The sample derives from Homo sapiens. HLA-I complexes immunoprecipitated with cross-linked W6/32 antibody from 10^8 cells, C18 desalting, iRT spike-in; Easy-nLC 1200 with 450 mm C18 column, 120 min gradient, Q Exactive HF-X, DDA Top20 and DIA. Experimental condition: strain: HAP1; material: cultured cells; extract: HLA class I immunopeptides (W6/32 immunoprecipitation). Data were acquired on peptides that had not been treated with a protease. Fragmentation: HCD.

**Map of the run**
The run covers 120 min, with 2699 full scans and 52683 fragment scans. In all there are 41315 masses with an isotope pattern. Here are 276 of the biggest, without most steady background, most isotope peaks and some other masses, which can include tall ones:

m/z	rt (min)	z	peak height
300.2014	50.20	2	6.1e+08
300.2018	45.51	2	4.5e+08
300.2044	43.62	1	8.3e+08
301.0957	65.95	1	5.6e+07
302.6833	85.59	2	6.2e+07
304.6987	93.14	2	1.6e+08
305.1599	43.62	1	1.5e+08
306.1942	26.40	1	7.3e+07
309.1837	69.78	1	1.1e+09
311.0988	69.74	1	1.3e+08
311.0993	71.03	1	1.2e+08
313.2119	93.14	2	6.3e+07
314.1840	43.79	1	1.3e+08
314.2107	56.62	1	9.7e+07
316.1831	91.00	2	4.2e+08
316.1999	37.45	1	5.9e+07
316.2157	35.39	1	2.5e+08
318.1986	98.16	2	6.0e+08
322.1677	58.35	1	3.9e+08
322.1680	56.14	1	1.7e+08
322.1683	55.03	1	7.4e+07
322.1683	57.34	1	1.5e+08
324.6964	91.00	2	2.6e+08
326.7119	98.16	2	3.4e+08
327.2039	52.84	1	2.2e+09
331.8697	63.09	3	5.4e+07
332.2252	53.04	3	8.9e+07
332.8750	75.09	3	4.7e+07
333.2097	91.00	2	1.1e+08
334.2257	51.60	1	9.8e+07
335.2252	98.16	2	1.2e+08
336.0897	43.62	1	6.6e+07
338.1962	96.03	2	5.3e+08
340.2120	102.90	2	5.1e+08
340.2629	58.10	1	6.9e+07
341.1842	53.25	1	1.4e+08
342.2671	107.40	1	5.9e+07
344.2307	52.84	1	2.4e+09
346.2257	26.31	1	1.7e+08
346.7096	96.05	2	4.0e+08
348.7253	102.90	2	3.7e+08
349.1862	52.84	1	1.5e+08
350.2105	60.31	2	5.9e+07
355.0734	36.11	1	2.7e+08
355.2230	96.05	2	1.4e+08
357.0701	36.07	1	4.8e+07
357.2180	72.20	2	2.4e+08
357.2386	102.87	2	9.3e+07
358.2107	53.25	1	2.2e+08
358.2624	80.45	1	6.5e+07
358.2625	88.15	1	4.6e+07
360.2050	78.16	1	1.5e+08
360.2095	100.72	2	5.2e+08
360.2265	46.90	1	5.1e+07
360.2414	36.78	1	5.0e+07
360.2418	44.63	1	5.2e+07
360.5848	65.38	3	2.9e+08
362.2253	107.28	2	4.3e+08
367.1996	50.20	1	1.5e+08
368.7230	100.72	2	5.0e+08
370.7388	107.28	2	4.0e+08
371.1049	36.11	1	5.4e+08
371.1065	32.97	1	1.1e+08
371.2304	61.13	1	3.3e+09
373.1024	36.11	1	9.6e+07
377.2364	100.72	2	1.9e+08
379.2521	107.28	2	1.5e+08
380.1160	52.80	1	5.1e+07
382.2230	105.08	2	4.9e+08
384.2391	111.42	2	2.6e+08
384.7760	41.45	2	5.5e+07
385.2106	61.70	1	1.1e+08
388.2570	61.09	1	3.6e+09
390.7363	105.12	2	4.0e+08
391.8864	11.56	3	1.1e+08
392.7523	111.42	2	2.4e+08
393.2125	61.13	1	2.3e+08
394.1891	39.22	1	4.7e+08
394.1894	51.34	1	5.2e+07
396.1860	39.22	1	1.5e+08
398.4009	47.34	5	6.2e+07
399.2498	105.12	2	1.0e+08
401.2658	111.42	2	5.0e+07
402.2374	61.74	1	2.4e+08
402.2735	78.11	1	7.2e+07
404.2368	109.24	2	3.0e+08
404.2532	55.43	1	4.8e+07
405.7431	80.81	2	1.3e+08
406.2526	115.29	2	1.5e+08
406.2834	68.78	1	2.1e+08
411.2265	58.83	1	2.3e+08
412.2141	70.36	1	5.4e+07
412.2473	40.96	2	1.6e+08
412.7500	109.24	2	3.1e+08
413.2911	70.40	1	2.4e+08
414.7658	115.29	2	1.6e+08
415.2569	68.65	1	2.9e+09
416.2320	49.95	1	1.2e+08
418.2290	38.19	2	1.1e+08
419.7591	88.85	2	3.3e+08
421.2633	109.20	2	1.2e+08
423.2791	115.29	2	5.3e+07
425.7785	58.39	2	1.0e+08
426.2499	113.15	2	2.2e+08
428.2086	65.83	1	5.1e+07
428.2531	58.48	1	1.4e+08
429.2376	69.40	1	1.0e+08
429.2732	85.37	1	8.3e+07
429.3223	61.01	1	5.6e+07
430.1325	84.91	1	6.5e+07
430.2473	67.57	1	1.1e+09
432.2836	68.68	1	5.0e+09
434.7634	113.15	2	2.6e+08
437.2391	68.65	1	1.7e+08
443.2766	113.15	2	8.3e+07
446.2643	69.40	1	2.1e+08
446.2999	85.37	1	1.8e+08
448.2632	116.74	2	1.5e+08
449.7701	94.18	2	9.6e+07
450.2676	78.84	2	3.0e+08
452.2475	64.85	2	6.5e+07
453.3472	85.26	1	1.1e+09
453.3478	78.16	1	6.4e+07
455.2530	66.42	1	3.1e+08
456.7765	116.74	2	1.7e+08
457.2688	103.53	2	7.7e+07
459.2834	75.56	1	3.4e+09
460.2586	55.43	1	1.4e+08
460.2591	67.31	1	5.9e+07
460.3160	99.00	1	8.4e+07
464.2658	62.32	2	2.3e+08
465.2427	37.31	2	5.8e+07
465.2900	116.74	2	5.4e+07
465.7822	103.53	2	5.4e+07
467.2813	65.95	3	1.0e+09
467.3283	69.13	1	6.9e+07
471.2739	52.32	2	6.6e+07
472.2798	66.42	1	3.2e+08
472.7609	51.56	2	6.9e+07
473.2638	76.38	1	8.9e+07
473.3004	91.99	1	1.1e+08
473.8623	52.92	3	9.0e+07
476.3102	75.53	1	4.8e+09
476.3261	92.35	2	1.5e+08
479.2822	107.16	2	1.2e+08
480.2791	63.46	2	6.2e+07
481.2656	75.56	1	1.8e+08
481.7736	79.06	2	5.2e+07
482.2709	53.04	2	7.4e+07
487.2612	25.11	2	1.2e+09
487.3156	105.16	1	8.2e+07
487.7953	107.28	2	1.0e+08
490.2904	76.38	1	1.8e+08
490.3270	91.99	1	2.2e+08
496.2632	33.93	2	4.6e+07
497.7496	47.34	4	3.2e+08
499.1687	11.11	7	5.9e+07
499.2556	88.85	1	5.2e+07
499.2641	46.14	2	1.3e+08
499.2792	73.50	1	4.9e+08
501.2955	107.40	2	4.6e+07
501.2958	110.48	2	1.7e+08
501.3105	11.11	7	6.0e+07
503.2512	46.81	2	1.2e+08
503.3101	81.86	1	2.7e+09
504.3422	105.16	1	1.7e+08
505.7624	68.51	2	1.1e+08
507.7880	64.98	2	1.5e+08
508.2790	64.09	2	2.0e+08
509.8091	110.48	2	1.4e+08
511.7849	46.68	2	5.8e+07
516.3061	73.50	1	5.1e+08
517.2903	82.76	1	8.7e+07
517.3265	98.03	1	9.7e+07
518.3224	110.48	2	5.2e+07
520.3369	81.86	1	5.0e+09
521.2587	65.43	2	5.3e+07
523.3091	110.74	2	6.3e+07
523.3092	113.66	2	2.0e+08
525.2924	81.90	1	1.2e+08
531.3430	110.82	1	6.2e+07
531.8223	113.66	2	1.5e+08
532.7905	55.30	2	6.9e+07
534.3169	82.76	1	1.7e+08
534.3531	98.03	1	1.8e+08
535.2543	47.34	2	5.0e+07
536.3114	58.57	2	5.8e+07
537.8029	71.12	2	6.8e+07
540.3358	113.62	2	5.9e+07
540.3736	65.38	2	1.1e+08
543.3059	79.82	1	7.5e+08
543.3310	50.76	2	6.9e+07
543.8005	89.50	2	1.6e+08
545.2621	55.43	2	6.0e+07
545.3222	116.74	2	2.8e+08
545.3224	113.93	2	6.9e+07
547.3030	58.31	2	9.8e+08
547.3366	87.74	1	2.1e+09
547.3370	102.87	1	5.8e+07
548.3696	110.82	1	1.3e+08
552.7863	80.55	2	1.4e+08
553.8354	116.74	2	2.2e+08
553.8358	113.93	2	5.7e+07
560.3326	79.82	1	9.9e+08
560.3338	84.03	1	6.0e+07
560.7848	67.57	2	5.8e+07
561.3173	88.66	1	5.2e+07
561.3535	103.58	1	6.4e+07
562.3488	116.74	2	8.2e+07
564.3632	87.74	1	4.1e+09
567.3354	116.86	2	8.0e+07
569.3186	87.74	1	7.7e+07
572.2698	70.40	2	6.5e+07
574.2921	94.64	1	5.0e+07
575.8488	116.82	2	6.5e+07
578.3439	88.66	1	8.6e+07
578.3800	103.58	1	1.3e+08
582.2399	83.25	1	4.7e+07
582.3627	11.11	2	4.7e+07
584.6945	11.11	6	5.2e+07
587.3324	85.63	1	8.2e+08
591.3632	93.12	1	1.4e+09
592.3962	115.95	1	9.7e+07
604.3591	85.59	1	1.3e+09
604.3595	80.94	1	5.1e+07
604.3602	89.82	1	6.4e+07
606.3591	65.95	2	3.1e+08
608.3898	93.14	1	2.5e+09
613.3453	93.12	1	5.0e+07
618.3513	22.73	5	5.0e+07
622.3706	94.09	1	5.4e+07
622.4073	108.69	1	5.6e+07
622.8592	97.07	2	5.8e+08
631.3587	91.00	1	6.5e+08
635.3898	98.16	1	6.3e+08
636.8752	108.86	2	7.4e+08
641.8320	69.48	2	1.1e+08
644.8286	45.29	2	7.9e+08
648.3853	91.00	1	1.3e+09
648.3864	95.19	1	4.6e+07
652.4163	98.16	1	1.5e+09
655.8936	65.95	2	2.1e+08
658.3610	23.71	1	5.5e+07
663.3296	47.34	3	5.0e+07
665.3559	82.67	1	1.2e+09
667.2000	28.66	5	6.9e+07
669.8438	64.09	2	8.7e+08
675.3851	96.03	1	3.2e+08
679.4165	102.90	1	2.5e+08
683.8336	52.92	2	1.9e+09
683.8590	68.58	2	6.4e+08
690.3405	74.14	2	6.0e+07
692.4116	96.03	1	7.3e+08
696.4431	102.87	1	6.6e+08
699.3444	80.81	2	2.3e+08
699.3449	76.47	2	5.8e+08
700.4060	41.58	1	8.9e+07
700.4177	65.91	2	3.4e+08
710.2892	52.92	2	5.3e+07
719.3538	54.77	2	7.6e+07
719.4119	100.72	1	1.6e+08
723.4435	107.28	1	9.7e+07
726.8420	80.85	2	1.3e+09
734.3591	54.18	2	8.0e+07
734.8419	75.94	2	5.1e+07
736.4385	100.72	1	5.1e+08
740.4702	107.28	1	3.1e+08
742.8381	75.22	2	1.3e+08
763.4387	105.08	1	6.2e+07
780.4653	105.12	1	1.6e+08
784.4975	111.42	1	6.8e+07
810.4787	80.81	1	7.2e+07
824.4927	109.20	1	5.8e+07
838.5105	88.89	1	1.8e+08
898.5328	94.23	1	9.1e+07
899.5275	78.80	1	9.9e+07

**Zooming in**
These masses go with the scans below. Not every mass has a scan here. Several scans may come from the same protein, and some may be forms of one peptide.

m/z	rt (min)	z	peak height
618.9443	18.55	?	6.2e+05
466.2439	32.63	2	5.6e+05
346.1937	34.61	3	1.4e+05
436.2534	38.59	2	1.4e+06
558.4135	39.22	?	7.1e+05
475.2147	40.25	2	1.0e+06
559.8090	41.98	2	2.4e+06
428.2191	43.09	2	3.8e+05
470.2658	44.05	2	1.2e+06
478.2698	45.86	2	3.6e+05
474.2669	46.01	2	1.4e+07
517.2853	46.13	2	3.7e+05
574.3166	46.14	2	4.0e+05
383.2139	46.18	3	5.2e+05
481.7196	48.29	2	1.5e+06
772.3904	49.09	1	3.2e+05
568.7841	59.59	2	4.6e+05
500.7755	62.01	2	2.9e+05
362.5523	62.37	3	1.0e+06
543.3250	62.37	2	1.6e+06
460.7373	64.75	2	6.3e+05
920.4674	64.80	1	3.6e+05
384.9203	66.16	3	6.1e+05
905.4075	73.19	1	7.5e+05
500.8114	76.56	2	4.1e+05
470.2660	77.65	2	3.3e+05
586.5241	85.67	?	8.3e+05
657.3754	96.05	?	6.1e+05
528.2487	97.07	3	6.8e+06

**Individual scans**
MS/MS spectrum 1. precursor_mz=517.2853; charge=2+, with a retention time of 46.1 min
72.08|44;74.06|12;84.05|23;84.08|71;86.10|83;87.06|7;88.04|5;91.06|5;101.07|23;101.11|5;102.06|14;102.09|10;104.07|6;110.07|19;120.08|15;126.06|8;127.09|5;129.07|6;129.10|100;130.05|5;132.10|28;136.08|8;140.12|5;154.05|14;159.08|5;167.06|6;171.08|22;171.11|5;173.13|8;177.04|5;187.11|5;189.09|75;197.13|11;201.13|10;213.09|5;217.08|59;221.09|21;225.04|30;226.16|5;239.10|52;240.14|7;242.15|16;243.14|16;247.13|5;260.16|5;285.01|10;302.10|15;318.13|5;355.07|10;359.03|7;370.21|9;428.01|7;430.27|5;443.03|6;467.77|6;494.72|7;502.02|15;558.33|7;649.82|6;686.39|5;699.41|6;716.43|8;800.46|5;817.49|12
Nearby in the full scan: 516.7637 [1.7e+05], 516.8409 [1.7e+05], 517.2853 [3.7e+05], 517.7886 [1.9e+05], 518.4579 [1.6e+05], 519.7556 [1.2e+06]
Best hit: SETSKLQQL
Match confidence: probable, 85%
Next best: DTTQSLKQL (outside chance, 15%)
The fragments do not clearly separate these candidates.
From: Sal-like protein 2 (SALL2, Q9Y467) (or a close relative)
Peak assignments (best match):
m/z 74.06: imm T
m/z 84.05: imm E-H2O
m/z 84.08: imm K-NH3
m/z 86.10: imm L/I
m/z 101.07: imm Q
m/z 101.11: imm K
m/z 102.06: imm E
m/z 132.10: y1+
m/z 189.09: a2+
m/z 217.08: b2+
m/z 242.15: y2-H2O+
m/z 243.14: y2-NH3+
m/z 260.16: y2+
m/z 318.13: b3+
m/z 370.21: y3-H2O+
m/z 430.27: TSKL internal
m/z 699.41: y6-NH3+
m/z 716.43: y6+
m/z 800.46: y7-NH3+
m/z 817.49: y7+

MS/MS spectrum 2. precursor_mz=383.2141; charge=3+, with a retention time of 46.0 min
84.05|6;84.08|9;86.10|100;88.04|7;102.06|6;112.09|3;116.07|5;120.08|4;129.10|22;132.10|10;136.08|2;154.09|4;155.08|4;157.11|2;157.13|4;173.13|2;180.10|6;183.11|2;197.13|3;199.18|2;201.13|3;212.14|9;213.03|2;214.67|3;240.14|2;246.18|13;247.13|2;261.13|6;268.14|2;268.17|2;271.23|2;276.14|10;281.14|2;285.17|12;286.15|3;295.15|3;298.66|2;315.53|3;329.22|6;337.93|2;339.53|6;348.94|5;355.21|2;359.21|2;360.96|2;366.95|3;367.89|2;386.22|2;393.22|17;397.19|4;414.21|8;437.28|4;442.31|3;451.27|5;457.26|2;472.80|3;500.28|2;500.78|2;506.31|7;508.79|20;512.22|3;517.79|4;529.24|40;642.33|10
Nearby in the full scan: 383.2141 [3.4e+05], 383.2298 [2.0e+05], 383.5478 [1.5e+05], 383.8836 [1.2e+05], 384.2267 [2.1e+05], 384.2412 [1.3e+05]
Best hit: RQEDLIM[Oxidation]KV
Match confidence: secure, 99%
From: Transcription initiation factor TFIID subunit 7 (TAF7, Q15545)
Peak assignments:
m/z 84.05: imm E-H2O
m/z 84.08: imm K-NH3
m/z 86.10: imm L/I
m/z 88.04: imm D
m/z 102.06: imm E
m/z 112.09: imm R-NH3
m/z 246.18: y2+
m/z 261.13: IM[Oxidation] internal
m/z 268.14: b2-NH3+
m/z 276.14: M[Oxidation]K internal
m/z 285.17: b2+
m/z 329.22: y3-CH4SO+
m/z 386.22: a3+
m/z 393.22: y3+
m/z 397.19: b3-NH3+
m/z 414.21: b3+
m/z 442.31: y4-CH4SO+
m/z 506.31: y4+
m/z 512.22: b4-NH3+
m/z 529.24: b4+
m/z 642.33: b5+

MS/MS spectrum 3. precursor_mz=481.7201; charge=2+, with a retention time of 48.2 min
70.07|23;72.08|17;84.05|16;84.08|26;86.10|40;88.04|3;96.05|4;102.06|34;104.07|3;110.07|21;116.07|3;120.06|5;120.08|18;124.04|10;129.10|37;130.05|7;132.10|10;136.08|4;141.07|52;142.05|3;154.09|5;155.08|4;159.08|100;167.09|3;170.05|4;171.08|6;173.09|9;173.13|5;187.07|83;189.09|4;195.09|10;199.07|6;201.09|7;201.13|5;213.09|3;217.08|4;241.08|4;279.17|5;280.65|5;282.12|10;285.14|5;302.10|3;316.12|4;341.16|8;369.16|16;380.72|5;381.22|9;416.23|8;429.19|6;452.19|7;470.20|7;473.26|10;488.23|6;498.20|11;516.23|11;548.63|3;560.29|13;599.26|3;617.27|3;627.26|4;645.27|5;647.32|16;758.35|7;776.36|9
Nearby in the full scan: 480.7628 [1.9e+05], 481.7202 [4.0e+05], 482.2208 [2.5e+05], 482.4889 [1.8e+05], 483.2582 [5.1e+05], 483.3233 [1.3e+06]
Best hit: GEESSGHFL
Match confidence: secure, 99%
From: Sal-like protein 2 (SALL2, Q9Y467)
Peak assignments:
m/z 84.05: imm E-H2O
m/z 86.10: imm L/I
m/z 102.06: imm E
m/z 110.07: imm H
m/z 120.08: imm F
m/z 132.10: y1+
m/z 159.08: a2+
m/z 167.09: GH-CO internal
m/z 187.07: b2+
m/z 189.09: ES-CO internal
m/z 195.09: GH internal
m/z 199.07: ES-H2O internal
m/z 217.08: ES internal
m/z 279.17: y2+
m/z 280.65: y5++
m/z 282.12: SGH internal
m/z 285.14: HF internal
m/z 316.12: b3+
m/z 369.16: SSGH internal
m/z 416.23: y3+
m/z 429.19: SGHF internal
m/z 473.26: y4+
m/z 560.29: y5+
m/z 647.32: y6+
m/z 758.35: y7-H2O+
m/z 776.36: y7+

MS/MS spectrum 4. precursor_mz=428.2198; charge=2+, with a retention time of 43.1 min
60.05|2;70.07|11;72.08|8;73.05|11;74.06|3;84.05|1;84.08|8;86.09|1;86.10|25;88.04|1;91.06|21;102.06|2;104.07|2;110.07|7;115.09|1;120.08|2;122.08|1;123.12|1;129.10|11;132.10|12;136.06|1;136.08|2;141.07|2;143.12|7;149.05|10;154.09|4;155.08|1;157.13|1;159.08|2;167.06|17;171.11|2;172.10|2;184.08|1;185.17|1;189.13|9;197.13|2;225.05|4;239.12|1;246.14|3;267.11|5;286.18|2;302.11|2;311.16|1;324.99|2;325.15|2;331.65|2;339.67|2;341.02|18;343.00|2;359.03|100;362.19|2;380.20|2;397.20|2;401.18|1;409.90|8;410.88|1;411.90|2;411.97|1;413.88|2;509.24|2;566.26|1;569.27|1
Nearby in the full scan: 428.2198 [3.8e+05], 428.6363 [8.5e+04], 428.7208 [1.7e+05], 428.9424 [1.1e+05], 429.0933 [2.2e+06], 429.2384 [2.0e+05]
Best hit: HEIEGTGL
Match confidence: secure, 99%
From: Protein Niban 2 (NIBAN2, Q96TA1)
Peak assignments:
m/z 74.06: imm T
m/z 84.05: imm E-H2O
m/z 86.10: imm L/I
m/z 102.06: imm E
m/z 110.07: imm H
m/z 132.10: y1+
m/z 171.11: y2-H2O+
m/z 189.13: y2+
m/z 239.12: a2+
m/z 267.11: b2+
m/z 325.15: b6-H2O++
m/z 362.19: b3-H2O+
m/z 380.20: b3+
m/z 509.24: b4+
m/z 566.26: b5+

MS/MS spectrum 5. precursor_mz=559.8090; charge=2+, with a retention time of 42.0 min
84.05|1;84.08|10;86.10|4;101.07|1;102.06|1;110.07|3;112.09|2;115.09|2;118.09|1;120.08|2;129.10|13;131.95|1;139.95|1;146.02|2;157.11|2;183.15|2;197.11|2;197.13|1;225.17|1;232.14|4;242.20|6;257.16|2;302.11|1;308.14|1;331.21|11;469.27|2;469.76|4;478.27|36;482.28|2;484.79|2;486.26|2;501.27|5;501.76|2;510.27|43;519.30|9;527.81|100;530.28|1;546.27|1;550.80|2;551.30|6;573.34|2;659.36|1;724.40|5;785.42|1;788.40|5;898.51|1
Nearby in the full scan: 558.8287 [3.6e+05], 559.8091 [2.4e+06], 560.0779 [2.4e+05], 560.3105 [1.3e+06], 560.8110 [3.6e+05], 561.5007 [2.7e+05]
Best hit: RIM[Oxidation]ELEGRV
Match confidence: secure, 99%
From: Golgi membrane protein 1 (GOLM1, Q8NBJ4)
Peak assignments:
m/z 84.05: imm E-H2O
m/z 86.10: imm L/I
m/z 102.06: imm E
m/z 112.09: imm R-NH3
m/z 118.09: y1+
m/z 242.20: a2+
m/z 257.16: y2-NH3+
m/z 331.21: y3+
m/z 482.28: b4-CH4SO+
m/z 501.27: b8++
m/z 501.76: b8++ 13C
m/z 527.81: precursor-CH4SO++
m/z 546.27: b4+
m/z 550.80: precursor-H2O++
m/z 551.30: precursor-NH3++
m/z 573.34: y5+
m/z 659.36: b5+
m/z 724.40: b6-CH4SO+
m/z 785.42: y7-CH4SO+
m/z 788.40: b6+
m/z 898.51: y8-CH4SO+

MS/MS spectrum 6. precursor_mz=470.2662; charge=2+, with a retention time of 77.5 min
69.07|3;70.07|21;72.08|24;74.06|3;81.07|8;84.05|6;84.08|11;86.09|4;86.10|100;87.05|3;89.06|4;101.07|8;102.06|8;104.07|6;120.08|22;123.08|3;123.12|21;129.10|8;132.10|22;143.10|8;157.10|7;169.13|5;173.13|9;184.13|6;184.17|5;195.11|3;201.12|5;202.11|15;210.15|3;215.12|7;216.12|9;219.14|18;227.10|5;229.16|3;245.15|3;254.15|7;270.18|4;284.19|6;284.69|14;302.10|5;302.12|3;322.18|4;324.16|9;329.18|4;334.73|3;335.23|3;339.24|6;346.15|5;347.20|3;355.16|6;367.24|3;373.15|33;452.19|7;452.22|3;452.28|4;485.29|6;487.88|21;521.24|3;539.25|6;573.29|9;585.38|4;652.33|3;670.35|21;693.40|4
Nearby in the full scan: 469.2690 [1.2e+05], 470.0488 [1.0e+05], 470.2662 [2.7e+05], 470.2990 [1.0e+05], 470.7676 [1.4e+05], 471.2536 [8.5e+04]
Best hit: VGIPPEQSL
Match confidence: secure, 99%
From: Actin-related protein 3 (ACTR3, P61158) (or a close relative)
Peak assignments:
m/z 70.07: imm P
m/z 72.08: imm V
m/z 84.05: imm E-H2O
m/z 86.10: imm L/I
m/z 101.07: imm Q
m/z 102.06: imm E
m/z 129.10: a2+
m/z 132.10: y1+
m/z 157.10: b2+
m/z 195.11: PP internal
m/z 201.12: y2-H2O+
m/z 219.14: y2+
m/z 227.10: PE internal
m/z 270.18: b3+
m/z 324.16: PPE internal
m/z 329.18: y3-H2O+
m/z 339.24: a4+
m/z 347.20: y3+
m/z 355.16: PEQ internal
m/z 367.24: b4+
m/z 452.22: PPEQ internal
m/z 539.25: PPEQS internal
m/z 573.29: y5+
m/z 652.33: y6-H2O+
m/z 670.35: y6+

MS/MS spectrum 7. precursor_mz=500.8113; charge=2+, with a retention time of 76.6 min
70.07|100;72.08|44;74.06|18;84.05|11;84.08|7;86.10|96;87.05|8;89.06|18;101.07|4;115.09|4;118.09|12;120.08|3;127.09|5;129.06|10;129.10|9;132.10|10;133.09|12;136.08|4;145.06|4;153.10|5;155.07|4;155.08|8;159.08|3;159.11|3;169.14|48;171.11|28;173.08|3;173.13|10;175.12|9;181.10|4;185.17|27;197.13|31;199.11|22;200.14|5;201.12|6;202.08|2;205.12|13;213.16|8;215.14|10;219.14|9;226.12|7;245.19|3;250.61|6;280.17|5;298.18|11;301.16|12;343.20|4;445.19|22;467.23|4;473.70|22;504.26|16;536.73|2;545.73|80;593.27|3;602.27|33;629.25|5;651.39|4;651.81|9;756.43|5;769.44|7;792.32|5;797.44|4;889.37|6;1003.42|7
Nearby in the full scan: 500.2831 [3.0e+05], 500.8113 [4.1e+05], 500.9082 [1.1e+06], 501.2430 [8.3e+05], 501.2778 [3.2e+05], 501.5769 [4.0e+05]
Best hit: IGLSVASQLI
Match confidence: uncertain, 60%
Peak assignments:
m/z 72.08: imm V
m/z 84.05: imm Q-NH3
m/z 86.10: imm L/I
m/z 101.07: imm Q
m/z 132.10: y1+
m/z 153.10: b2-H2O+
m/z 171.11: b2+
m/z 245.19: y2+
m/z 756.43: b8+

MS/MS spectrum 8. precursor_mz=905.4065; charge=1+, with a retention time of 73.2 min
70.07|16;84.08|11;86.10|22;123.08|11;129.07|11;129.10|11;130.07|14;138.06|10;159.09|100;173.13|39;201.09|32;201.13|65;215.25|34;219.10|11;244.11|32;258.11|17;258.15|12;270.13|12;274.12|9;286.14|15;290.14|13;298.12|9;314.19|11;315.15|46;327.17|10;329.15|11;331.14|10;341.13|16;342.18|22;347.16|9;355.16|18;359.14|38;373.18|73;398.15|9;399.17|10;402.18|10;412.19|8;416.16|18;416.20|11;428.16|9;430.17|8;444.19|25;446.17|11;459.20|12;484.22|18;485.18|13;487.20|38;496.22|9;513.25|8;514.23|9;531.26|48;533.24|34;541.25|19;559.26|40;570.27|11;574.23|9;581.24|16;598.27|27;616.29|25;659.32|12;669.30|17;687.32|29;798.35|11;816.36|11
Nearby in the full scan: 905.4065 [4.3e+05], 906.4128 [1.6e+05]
Best hit: SLGDWGAEA
Match confidence: secure, 99%
From: Metalloproteinase inhibitor 3 (TIMP3, P35625)
Peak assignments:
m/z 86.10: imm L/I
m/z 129.07: GA internal
m/z 159.09: imm W
m/z 173.13: a2+
m/z 201.09: y2-H2O+
m/z 201.13: b2+
m/z 219.10: y2+
m/z 244.11: WG internal
m/z 258.11: GAE internal
m/z 258.15: b3+
m/z 286.14: LGD internal
m/z 290.14: y3+
m/z 315.15: WGA internal
m/z 329.15: y4-H2O+
m/z 347.16: y4+
m/z 355.16: b4-H2O+
m/z 359.14: GDW internal
m/z 373.18: b4+
m/z 416.16: GDWG internal
m/z 430.17: DWGA internal
m/z 444.19: WGAE internal
m/z 531.26: a5+
m/z 533.24: y5+
m/z 541.25: b5-H2O+
m/z 559.26: b5+
m/z 598.27: b6-H2O+
m/z 616.29: b6+
m/z 659.32: a7+
m/z 669.30: b7-H2O+
m/z 687.32: b7+
m/z 798.35: b8-H2O+
m/z 816.36: b8+

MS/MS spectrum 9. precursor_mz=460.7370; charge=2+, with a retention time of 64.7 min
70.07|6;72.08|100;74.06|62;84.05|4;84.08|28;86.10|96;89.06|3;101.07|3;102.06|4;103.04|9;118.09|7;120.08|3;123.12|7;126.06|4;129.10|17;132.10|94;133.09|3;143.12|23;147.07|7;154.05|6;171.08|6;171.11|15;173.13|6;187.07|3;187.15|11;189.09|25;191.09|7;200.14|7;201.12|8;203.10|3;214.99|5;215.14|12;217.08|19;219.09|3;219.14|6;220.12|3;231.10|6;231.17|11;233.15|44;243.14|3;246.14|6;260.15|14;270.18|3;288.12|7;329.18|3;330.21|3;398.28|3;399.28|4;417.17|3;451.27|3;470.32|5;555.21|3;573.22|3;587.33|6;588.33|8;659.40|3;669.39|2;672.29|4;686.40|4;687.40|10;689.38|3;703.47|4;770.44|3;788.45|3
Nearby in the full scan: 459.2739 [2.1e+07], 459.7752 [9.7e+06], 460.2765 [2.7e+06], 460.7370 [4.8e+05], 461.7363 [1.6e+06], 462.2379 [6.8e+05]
Best hit: TEGESSVVL
Match confidence: secure, 99%
From: Integrator complex assembly factor BRAT1 (BRAT1, Q6PJG6)
Peak assignments:
m/z 72.08: imm V
m/z 74.06: a1+
m/z 84.05: imm E-H2O
m/z 86.10: imm L/I
m/z 102.06: imm E
m/z 132.10: y1+
m/z 187.07: EG internal
m/z 189.09: ES-CO internal
m/z 203.10: a2+
m/z 217.08: ES internal
m/z 231.10: b2+
m/z 231.17: y2+
m/z 288.12: b3+
m/z 417.17: b4+
m/z 573.22: b6-H2O+
m/z 672.29: b7-H2O+

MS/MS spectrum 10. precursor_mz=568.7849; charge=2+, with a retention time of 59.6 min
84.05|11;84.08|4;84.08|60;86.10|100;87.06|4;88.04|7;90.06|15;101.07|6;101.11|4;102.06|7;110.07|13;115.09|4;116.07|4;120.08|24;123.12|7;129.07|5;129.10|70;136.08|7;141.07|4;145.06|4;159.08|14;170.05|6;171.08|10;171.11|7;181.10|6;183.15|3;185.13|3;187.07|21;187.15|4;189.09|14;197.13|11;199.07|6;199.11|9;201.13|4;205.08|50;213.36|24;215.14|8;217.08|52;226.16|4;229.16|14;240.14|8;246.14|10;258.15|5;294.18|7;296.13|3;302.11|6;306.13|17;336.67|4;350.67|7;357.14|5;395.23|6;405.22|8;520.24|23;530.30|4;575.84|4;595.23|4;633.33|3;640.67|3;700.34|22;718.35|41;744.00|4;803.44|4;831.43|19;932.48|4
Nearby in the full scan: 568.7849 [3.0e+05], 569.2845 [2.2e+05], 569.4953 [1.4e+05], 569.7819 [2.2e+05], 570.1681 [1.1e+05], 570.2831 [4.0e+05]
Best hit: KEFDPTITDA
Match confidence: secure, 99%
From: Caldesmon (CALD1, Q05682)
Peak assignments:
m/z 84.05: imm E-H2O
m/z 84.08: imm K-NH3
m/z 86.10: imm L/I
m/z 88.04: imm D
m/z 90.06: y1+
m/z 101.11: a1+
m/z 102.06: imm E
m/z 120.08: imm F
m/z 171.11: PT-CO internal
m/z 181.10: PT-H2O internal
m/z 187.07: y2-H2O+
m/z 187.15: TI-CO internal
m/z 189.09: TD-CO internal
m/z 197.13: TI-H2O internal
m/z 199.07: TD-H2O internal
m/z 199.11: PT internal
m/z 205.08: y2+
m/z 215.14: TI internal
m/z 217.08: TD internal
m/z 240.14: b2-H2O+
m/z 258.15: b2+
m/z 306.13: y3+
m/z 350.67: b6-H2O++
m/z 405.22: b3+
m/z 520.24: b4+
m/z 700.34: b6-H2O+
m/z 718.35: b6+
m/z 803.44: a7+
m/z 831.43: b7+
m/z 932.48: b8+

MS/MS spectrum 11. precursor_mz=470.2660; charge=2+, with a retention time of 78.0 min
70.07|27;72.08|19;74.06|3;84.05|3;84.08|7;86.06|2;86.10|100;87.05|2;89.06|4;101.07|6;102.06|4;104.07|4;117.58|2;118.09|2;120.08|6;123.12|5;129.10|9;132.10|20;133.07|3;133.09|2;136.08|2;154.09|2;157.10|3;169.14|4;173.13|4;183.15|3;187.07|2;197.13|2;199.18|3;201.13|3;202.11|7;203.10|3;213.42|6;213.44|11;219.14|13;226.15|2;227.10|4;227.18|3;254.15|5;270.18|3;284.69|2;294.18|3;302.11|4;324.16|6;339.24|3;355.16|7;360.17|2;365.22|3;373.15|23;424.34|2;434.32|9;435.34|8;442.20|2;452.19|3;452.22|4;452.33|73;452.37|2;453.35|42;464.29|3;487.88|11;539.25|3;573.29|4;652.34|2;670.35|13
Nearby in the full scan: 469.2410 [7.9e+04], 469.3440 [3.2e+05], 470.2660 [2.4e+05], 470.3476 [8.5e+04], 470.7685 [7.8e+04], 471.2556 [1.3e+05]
Same precursor as scan 6 and at about the same time. Shared peaks include scan 6's b2+, b3+, y1+, y2+, y5+ and y6+.
Best hit: VGIPPEQSL
Match confidence: secure, 99%
From: Actin-related protein 3 (ACTR3, P61158) (or a close relative)
Peak assignments:
m/z 70.07: imm P
m/z 72.08: imm V
m/z 84.05: imm E-H2O
m/z 86.10: imm L/I
m/z 101.07: imm Q
m/z 102.06: imm E
m/z 129.10: a2+
m/z 132.10: y1+
m/z 157.10: b2+
m/z 201.13: y2-H2O+
m/z 219.14: y2+
m/z 270.18: b3+
m/z 324.16: PPE internal
m/z 355.16: PEQ internal
m/z 365.22: GIPP internal
m/z 442.20: PEQS internal
m/z 452.22: PPEQ internal
m/z 464.29: b5+
m/z 539.25: PPEQS internal
m/z 573.29: y5+
m/z 652.34: y6-H2O+
m/z 670.35: y6+

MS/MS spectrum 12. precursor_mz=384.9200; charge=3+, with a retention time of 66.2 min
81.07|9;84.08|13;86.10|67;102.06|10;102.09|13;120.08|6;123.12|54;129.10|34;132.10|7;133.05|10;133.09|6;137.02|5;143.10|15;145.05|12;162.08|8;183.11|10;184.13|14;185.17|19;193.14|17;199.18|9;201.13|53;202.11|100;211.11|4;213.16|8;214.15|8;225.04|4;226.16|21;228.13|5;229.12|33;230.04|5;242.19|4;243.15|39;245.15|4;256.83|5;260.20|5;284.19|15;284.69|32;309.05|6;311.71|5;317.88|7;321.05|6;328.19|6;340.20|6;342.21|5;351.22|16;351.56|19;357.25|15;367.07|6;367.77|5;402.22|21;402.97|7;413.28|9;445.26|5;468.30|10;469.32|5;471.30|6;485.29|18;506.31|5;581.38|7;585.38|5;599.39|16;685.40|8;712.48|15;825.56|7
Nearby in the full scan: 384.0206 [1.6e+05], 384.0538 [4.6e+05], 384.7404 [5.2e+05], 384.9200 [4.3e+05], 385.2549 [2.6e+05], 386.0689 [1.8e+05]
Best hit: VEVLIKNPKL
Match confidence: secure, 99%
From: Cytoskeleton-associated protein 5 (CKAP5, Q14008)
Peak assignments:
m/z 84.08: imm K-NH3
m/z 86.10: imm L/I
m/z 102.06: imm E
m/z 132.10: y1+
m/z 201.13: a2+
m/z 211.11: b2-H2O+
m/z 229.12: b2+
m/z 242.19: y2-H2O+
m/z 260.20: y2+
m/z 328.19: b3+
m/z 340.20: KNP internal
m/z 342.21: EVL internal
m/z 357.25: y3+
m/z 413.28: y7++
m/z 468.30: KNPK internal
m/z 469.32: LIKN internal
m/z 471.30: y4+
m/z 599.39: y5+
m/z 712.48: y6+
m/z 825.56: y7+

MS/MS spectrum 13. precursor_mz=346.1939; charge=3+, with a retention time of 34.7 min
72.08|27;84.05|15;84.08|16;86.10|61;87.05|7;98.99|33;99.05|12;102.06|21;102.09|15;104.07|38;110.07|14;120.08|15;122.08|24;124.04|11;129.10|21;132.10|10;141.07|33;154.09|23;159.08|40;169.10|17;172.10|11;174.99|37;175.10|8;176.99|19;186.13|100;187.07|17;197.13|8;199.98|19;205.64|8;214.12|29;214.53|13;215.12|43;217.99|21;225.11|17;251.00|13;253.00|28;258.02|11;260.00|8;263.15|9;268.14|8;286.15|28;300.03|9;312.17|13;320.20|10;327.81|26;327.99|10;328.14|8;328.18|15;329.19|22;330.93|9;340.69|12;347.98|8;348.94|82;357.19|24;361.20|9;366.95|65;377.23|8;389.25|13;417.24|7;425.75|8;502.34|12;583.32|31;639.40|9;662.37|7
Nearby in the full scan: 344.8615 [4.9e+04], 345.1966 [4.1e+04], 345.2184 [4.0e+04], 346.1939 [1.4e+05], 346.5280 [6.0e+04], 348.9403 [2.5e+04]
Best hit: GEPNHITRL
Match confidence: secure, 99%
From: Furin (FURIN, P09958)
Peak assignments:
m/z 84.05: imm E-H2O
m/z 86.10: imm L/I
m/z 102.06: imm E
m/z 110.07: imm H
m/z 132.10: y1+
m/z 159.08: a2+
m/z 186.13: y3-H2O++
m/z 187.07: b2+
m/z 320.20: y5++
m/z 377.23: y6++
m/z 389.25: y3+
m/z 417.24: y7-NH3++
m/z 425.75: y7++
m/z 502.34: y4+
m/z 639.40: y5+

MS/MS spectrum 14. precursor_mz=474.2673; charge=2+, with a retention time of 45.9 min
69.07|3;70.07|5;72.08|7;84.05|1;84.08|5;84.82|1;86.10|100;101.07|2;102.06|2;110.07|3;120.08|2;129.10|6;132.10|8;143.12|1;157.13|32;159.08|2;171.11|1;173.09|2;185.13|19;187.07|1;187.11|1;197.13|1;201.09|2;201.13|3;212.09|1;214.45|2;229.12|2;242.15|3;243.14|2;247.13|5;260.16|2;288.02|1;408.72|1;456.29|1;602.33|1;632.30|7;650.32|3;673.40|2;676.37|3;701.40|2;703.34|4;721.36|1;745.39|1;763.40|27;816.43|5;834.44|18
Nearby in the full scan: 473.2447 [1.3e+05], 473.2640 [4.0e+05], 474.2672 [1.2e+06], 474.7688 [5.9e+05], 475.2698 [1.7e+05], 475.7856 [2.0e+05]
Best hit: IASSRSVDL
Match confidence: secure, 99%
From: Golgi membrane protein 1 (GOLM1, Q8NBJ4)
Peak assignments:
m/z 72.08: imm V
m/z 86.10: imm L/I
m/z 132.10: y1+
m/z 157.13: a2+
m/z 159.08: AS internal
m/z 185.13: b2+
m/z 187.11: SV internal
m/z 229.12: y2-H2O+
m/z 247.13: y2+
m/z 408.72: b8++
m/z 602.33: b6+
m/z 673.40: a7+
m/z 676.37: y6+
m/z 701.40: b7+
m/z 745.39: y7-H2O+
m/z 763.40: y7+
m/z 816.43: b8+
m/z 834.44: y8+

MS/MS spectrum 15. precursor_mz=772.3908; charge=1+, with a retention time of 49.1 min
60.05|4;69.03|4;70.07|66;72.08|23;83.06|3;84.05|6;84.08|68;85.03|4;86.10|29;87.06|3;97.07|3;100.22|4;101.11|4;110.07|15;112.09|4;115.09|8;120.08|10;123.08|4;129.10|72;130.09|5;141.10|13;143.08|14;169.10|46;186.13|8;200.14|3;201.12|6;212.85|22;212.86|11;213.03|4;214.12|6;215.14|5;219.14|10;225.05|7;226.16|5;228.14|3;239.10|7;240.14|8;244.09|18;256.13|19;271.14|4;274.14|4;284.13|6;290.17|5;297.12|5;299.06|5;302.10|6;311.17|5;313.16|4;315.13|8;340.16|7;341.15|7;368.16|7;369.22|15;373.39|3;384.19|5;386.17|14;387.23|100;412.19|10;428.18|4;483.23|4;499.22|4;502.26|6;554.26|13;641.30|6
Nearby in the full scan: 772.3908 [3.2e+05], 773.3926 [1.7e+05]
Best hit: AAAGDPASL
Match confidence: secure, 99%
From: TOX high mobility group box family member 3 (TOX3, O15405)
Peak assignments:
m/z 60.05: imm S
m/z 70.07: imm P
m/z 86.10: imm L/I
m/z 115.09: a2+
m/z 143.08: b2+
m/z 186.13: a3+
m/z 201.12: y2-H2O+
m/z 214.12: b3+
m/z 219.14: y2+
m/z 244.09: AGD internal
m/z 256.13: PAS internal
m/z 271.14: b4+
m/z 284.13: DPA internal
m/z 290.17: y3+
m/z 315.13: AAGD internal
m/z 341.15: AGDP internal
m/z 368.16: b5-H2O+
m/z 369.22: y4-H2O+
m/z 386.17: b5+
m/z 387.23: y4+
m/z 483.23: b6+
m/z 502.26: y5+
m/z 554.26: b7+
m/z 641.30: b8+

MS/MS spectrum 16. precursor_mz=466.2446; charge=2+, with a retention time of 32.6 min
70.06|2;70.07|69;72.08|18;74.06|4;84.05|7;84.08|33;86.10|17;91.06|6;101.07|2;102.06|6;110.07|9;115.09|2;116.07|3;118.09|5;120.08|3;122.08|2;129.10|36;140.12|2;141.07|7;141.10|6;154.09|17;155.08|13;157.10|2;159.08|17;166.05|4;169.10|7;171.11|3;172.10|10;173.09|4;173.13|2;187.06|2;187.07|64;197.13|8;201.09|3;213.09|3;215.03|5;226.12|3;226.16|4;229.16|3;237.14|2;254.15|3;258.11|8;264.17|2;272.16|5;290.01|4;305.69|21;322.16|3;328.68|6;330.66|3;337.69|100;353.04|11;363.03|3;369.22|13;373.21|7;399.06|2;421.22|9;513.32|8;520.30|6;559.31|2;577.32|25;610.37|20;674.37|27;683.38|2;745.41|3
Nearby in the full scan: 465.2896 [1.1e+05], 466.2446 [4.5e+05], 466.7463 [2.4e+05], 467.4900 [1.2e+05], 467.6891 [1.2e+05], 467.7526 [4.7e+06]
Best hit: GEAPGVVRM[Oxidation]
Match confidence: probable, 90%
From: Ciliogenesis and planar polarity effector 2 (CPLANE2, Q9BU20)
Peak assignments:
m/z 70.06: imm P
m/z 72.08: imm V
m/z 84.05: imm E-H2O
m/z 102.06: imm E
m/z 129.10: GV-CO internal
m/z 141.10: AP-CO internal
m/z 155.08: PG internal
m/z 157.10: GV internal
m/z 159.08: a2+
m/z 166.05: y1+
m/z 169.10: AP internal
m/z 173.09: EA-CO internal
m/z 187.07: b2+
m/z 201.09: EA internal
m/z 226.12: APG internal
m/z 254.15: PGV internal
m/z 258.11: b3+
m/z 305.69: y6-CH4SO++
m/z 322.16: y2+
m/z 337.69: y6++
m/z 373.21: y7++
m/z 421.22: y3+
m/z 513.32: y5-CH4SO+
m/z 520.30: y4+
m/z 577.32: y5+
m/z 610.37: y6-CH4SO+
m/z 674.37: y6+
m/z 745.41: y7+

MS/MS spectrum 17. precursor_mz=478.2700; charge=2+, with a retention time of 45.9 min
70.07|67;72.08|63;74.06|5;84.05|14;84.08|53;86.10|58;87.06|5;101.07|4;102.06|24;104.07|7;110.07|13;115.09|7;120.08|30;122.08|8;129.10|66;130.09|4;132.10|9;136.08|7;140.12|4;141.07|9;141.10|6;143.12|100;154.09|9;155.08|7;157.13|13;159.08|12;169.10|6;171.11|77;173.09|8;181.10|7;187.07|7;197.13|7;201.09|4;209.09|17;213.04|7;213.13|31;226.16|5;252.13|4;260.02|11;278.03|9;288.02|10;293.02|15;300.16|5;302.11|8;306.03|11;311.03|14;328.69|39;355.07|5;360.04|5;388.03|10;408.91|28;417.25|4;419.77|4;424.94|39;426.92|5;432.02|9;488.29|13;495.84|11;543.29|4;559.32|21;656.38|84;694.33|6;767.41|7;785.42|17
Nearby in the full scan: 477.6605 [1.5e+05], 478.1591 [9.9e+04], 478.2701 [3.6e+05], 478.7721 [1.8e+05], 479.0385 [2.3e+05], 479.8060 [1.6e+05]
Best hit: AVEPAAREL
Match confidence: secure, 99%
From: Poly [ADP-ribose] polymerase tankyrase-2 (TNKS2, Q9H2K2)
Peak assignments:
m/z 70.07: imm P
m/z 72.08: imm V
m/z 84.05: imm E-H2O
m/z 86.10: imm L/I
m/z 102.06: imm E
m/z 132.10: y1+
m/z 141.10: PA-CO internal
m/z 143.12: a2+
m/z 169.10: PA internal
m/z 171.11: b2+
m/z 300.16: b3+
m/z 328.69: y6++
m/z 417.25: y3+
m/z 488.29: y4+
m/z 559.32: y5+
m/z 656.38: y6+
m/z 767.41: y7-H2O+
m/z 785.42: y7+

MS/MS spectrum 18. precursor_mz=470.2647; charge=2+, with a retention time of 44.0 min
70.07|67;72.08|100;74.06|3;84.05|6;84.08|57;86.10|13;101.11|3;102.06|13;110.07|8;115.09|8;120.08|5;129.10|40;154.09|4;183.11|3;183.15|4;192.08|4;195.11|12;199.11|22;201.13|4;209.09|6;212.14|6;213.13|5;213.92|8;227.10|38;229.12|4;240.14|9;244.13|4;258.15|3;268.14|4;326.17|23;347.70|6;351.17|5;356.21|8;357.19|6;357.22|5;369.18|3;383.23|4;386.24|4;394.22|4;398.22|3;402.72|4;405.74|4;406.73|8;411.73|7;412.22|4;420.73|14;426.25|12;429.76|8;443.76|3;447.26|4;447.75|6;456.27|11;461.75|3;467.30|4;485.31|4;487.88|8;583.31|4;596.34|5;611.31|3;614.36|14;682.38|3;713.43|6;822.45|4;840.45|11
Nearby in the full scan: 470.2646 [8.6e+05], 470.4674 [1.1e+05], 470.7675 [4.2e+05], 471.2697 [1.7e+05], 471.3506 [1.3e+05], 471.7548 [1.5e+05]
Best hit: no confident match

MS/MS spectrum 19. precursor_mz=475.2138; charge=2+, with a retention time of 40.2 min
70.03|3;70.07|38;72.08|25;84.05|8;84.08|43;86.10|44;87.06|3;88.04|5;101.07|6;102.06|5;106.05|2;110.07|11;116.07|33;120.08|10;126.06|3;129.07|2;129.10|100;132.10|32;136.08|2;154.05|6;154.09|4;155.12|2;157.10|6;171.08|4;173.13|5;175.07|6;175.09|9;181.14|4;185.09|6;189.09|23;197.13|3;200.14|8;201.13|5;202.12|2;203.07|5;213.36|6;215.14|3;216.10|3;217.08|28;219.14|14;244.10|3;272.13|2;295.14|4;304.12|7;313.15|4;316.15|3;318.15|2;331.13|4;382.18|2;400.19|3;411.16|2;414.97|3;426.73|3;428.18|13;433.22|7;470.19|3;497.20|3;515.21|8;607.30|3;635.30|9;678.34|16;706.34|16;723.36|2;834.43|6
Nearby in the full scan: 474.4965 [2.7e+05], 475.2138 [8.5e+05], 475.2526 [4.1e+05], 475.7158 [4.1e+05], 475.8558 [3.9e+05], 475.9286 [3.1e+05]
Best hit: SESPSQDSL
Match confidence: secure, 99%
From: Kanadaptin (SLC4A1AP, Q9BWU0)
Peak assignments:
m/z 70.07: imm P
m/z 84.05: imm E-H2O
m/z 86.10: imm L/I
m/z 88.04: imm D
m/z 101.07: imm Q
m/z 102.06: imm E
m/z 132.10: y1+
m/z 189.09: a2+
m/z 201.13: y2-H2O+
m/z 217.08: b2+
m/z 219.14: y2+
m/z 272.13: SPS internal
m/z 295.14: PSQ-H2O internal
m/z 304.12: b3+
m/z 313.15: PSQ internal
m/z 316.15: y3-H2O+
m/z 331.13: SQD internal
m/z 400.19: SPSQ internal
m/z 428.18: PSQD internal
m/z 470.19: b5-H2O+
m/z 515.21: PSQDS internal

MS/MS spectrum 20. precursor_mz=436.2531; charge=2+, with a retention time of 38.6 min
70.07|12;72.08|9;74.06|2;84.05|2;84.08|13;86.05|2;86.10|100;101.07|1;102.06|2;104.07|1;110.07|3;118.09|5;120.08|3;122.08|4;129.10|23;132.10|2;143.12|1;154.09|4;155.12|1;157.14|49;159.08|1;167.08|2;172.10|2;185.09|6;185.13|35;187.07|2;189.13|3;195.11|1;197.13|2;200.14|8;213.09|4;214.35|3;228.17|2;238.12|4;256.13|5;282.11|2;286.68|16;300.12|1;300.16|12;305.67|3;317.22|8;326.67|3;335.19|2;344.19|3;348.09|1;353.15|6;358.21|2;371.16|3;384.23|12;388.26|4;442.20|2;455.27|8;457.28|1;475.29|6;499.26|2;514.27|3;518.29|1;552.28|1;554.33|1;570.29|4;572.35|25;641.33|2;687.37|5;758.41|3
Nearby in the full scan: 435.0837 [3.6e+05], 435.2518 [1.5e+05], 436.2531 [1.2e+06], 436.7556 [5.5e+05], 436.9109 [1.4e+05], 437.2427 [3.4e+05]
Best hit: LADPSAKAV
Match confidence: secure, 99%
From: Poly [ADP-ribose] polymerase tankyrase-2 (TNKS2, Q9H2K2) (or a close relative)
Peak assignments:
m/z 70.07: imm P
m/z 72.08: imm V
m/z 84.08: imm K-NH3
m/z 86.10: imm L/I
m/z 118.09: y1+
m/z 157.14: a2+
m/z 159.08: SA internal
m/z 167.08: PS-H2O internal
m/z 185.09: PS internal
m/z 185.13: b2+
m/z 187.07: AD internal
m/z 189.13: y2+
m/z 200.14: AK internal
m/z 213.09: DP internal
m/z 238.12: PSA-H2O internal
m/z 256.13: PSA internal
m/z 282.11: DPS-H2O internal
m/z 286.68: y6++
m/z 300.12: DPS internal
m/z 300.16: b3+
m/z 317.22: y3+
m/z 335.19: y7-H2O++
m/z 344.19: y7++
m/z 358.21: SAKA internal
m/z 371.16: ADPS internal
m/z 384.23: PSAK internal
m/z 388.26: y4+
m/z 455.27: PSAKA internal
m/z 457.28: y5-H2O+
m/z 475.29: y5+
m/z 554.33: y6-H2O+
m/z 572.35: y6+
m/z 687.37: y7+
m/z 758.41: y8+

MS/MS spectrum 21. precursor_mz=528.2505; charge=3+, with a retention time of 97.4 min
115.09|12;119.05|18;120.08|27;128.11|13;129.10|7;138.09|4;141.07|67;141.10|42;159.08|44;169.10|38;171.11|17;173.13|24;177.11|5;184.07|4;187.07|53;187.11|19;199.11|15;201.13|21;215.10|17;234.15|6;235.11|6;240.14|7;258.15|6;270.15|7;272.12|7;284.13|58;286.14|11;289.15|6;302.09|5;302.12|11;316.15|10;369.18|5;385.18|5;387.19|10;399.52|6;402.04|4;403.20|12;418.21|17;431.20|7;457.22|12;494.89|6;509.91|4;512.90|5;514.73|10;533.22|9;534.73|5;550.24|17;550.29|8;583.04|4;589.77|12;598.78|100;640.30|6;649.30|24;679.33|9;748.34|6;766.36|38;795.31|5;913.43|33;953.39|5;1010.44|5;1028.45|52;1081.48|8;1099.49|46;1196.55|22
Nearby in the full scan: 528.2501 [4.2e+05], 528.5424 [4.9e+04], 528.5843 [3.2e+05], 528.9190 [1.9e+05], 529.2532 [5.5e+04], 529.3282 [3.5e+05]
Best hit: no peptide assigned

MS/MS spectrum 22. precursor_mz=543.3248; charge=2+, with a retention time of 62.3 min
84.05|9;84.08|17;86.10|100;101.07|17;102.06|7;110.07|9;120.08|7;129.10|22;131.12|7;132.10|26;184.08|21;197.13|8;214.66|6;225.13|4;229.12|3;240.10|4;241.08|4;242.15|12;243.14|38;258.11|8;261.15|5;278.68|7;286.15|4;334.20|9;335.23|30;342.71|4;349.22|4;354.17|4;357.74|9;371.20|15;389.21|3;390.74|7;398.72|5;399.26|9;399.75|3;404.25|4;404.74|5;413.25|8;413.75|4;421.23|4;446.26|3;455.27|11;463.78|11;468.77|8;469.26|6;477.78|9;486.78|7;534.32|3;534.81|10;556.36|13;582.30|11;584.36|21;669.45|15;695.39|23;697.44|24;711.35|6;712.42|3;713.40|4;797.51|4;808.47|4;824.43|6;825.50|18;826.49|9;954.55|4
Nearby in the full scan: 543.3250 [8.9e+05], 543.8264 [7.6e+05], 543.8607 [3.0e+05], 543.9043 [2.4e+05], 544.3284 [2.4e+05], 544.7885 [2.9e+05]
Best hit: REKGILQEL
Match confidence: secure, 99%
From: Serine/threonine-protein phosphatase 1 regulatory subunit 10 (PPP1R10, Q96QC0)
Peak assignments:
m/z 84.05: imm E-H2O
m/z 84.08: imm K-NH3
m/z 86.10: imm L/I
m/z 101.07: imm Q
m/z 102.06: imm E
m/z 132.10: y1+
m/z 240.10: QE-H2O internal
m/z 242.15: LQ internal
m/z 243.14: y2-H2O+
m/z 258.11: QE internal
m/z 261.15: y2+
m/z 286.15: b2+
m/z 349.22: b6++
m/z 371.20: y3-H2O+
m/z 389.21: y3+
m/z 404.25: b7-H2O++
m/z 404.74: b7-NH3++
m/z 413.25: b7++
m/z 413.75: b7++ 13C
m/z 468.77: b8-H2O++
m/z 469.26: b8-NH3++
m/z 477.78: b8++
m/z 534.32: precursor-H2O++
m/z 534.81: precursor-NH3++
m/z 556.36: a5+
m/z 584.36: b5+
m/z 669.45: a6+
m/z 697.44: b6+
m/z 797.51: a7+
m/z 808.47: b7-NH3+
m/z 825.50: b7+
m/z 826.49: b7+ 13C
m/z 954.55: b8+

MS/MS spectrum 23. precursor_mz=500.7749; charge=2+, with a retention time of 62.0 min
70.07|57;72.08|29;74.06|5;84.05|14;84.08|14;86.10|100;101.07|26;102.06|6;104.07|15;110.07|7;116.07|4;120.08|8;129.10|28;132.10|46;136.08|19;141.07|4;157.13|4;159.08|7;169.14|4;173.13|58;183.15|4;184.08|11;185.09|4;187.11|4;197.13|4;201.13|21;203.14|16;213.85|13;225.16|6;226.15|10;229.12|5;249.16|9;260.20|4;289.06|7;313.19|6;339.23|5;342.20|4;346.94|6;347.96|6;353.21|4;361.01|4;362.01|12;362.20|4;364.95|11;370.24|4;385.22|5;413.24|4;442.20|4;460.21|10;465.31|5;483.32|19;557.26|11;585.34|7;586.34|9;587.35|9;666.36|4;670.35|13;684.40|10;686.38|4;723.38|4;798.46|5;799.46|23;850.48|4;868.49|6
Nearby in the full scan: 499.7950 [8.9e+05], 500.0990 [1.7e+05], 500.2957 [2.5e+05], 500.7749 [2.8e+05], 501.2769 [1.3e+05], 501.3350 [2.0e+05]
Best hit: KESDPIQAL
Match confidence: secure, 99%
From: Zinc finger and SCAN domain-containing protein 5A (ZSCAN5A, Q9BUG6) (or a close relative)
Peak assignments:
m/z 70.07: imm P
m/z 84.05: imm E-H2O
m/z 84.08: imm K-NH3
m/z 86.10: imm L/I
m/z 101.07: imm Q
m/z 102.06: imm E
m/z 132.10: y1+
m/z 203.14: y2+
m/z 313.19: y3-H2O+
m/z 442.20: b4-H2O+
m/z 460.21: b4+
m/z 557.26: b5+
m/z 670.35: b6+

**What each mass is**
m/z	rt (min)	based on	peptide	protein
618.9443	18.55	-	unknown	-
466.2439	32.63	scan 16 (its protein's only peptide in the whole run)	GEAPGVVRM[Oxidation]	CPLANE2 (rests on one peptide)
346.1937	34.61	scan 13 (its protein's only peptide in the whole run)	GEPNHITRL	FURIN (rests on one peptide)
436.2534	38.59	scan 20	LADPSAKAV	TNKS2 (or a close relative)
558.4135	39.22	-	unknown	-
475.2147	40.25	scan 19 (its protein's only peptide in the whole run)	SESPSQDSL	SLC4A1AP (rests on one peptide)
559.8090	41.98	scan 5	RIM[Oxidation]ELEGRV	GOLM1
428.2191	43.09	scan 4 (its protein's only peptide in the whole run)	HEIEGTGL	NIBAN2 (rests on one peptide)
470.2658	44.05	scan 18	unknown	-
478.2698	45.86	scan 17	AVEPAAREL	TNKS2
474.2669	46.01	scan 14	IASSRSVDL	GOLM1
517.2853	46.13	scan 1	SETSKLQQL	SALL2 (or a close relative)
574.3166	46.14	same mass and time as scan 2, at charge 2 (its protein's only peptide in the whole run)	RQEDLIM[Oxidation]KV	TAF7 (rests on one peptide)
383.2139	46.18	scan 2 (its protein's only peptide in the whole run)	RQEDLIM[Oxidation]KV	TAF7 (rests on one peptide)
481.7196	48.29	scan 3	GEESSGHFL	SALL2
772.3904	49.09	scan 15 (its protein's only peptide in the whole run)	AAAGDPASL	TOX3 (rests on one peptide)
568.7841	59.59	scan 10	KEFDPTITDA	CALD1
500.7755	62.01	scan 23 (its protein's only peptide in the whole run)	KESDPIQAL	ZSCAN5A (or a close relative) (rests on one peptide)
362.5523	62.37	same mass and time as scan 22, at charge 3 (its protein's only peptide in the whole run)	REKGILQEL	PPP1R10 (rests on one peptide)
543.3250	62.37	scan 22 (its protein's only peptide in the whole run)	REKGILQEL	PPP1R10 (rests on one peptide)
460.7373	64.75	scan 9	TEGESSVVL	BRAT1
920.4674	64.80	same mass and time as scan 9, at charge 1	TEGESSVVL	BRAT1
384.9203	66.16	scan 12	VEVLIKNPKL	CKAP5
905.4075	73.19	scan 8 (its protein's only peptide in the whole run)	SLGDWGAEA	TIMP3 (rests on one peptide)
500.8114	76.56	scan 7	IGLSVASQLI (uncertain)	-
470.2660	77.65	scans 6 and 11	VGIPPEQSL	ACTR3 (or a close relative)
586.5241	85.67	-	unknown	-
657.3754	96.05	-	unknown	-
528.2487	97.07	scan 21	unknown	-

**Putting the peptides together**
- Scans 1 and 3: 2 peptides of Sal-like protein 2 (SALL2, Q9Y467). These scans cover residues 118-126 and 587-595 of its 1007 residues. 1 of the peptides could also come from a close relative.
- Scans 5 and 14: 2 peptides of Golgi membrane protein 1 (GOLM1, Q8NBJ4). These scans cover residues 34-42 and 45-53 of its 401 residues.
- Scans 17 and 20: 2 peptides of Poly [ADP-ribose] polymerase tankyrase-2 (TNKS2, Q9H2K2). These scans cover residues 20-28 and 163-171 of its 1166 residues. 1 of the peptides could also come from a close relative.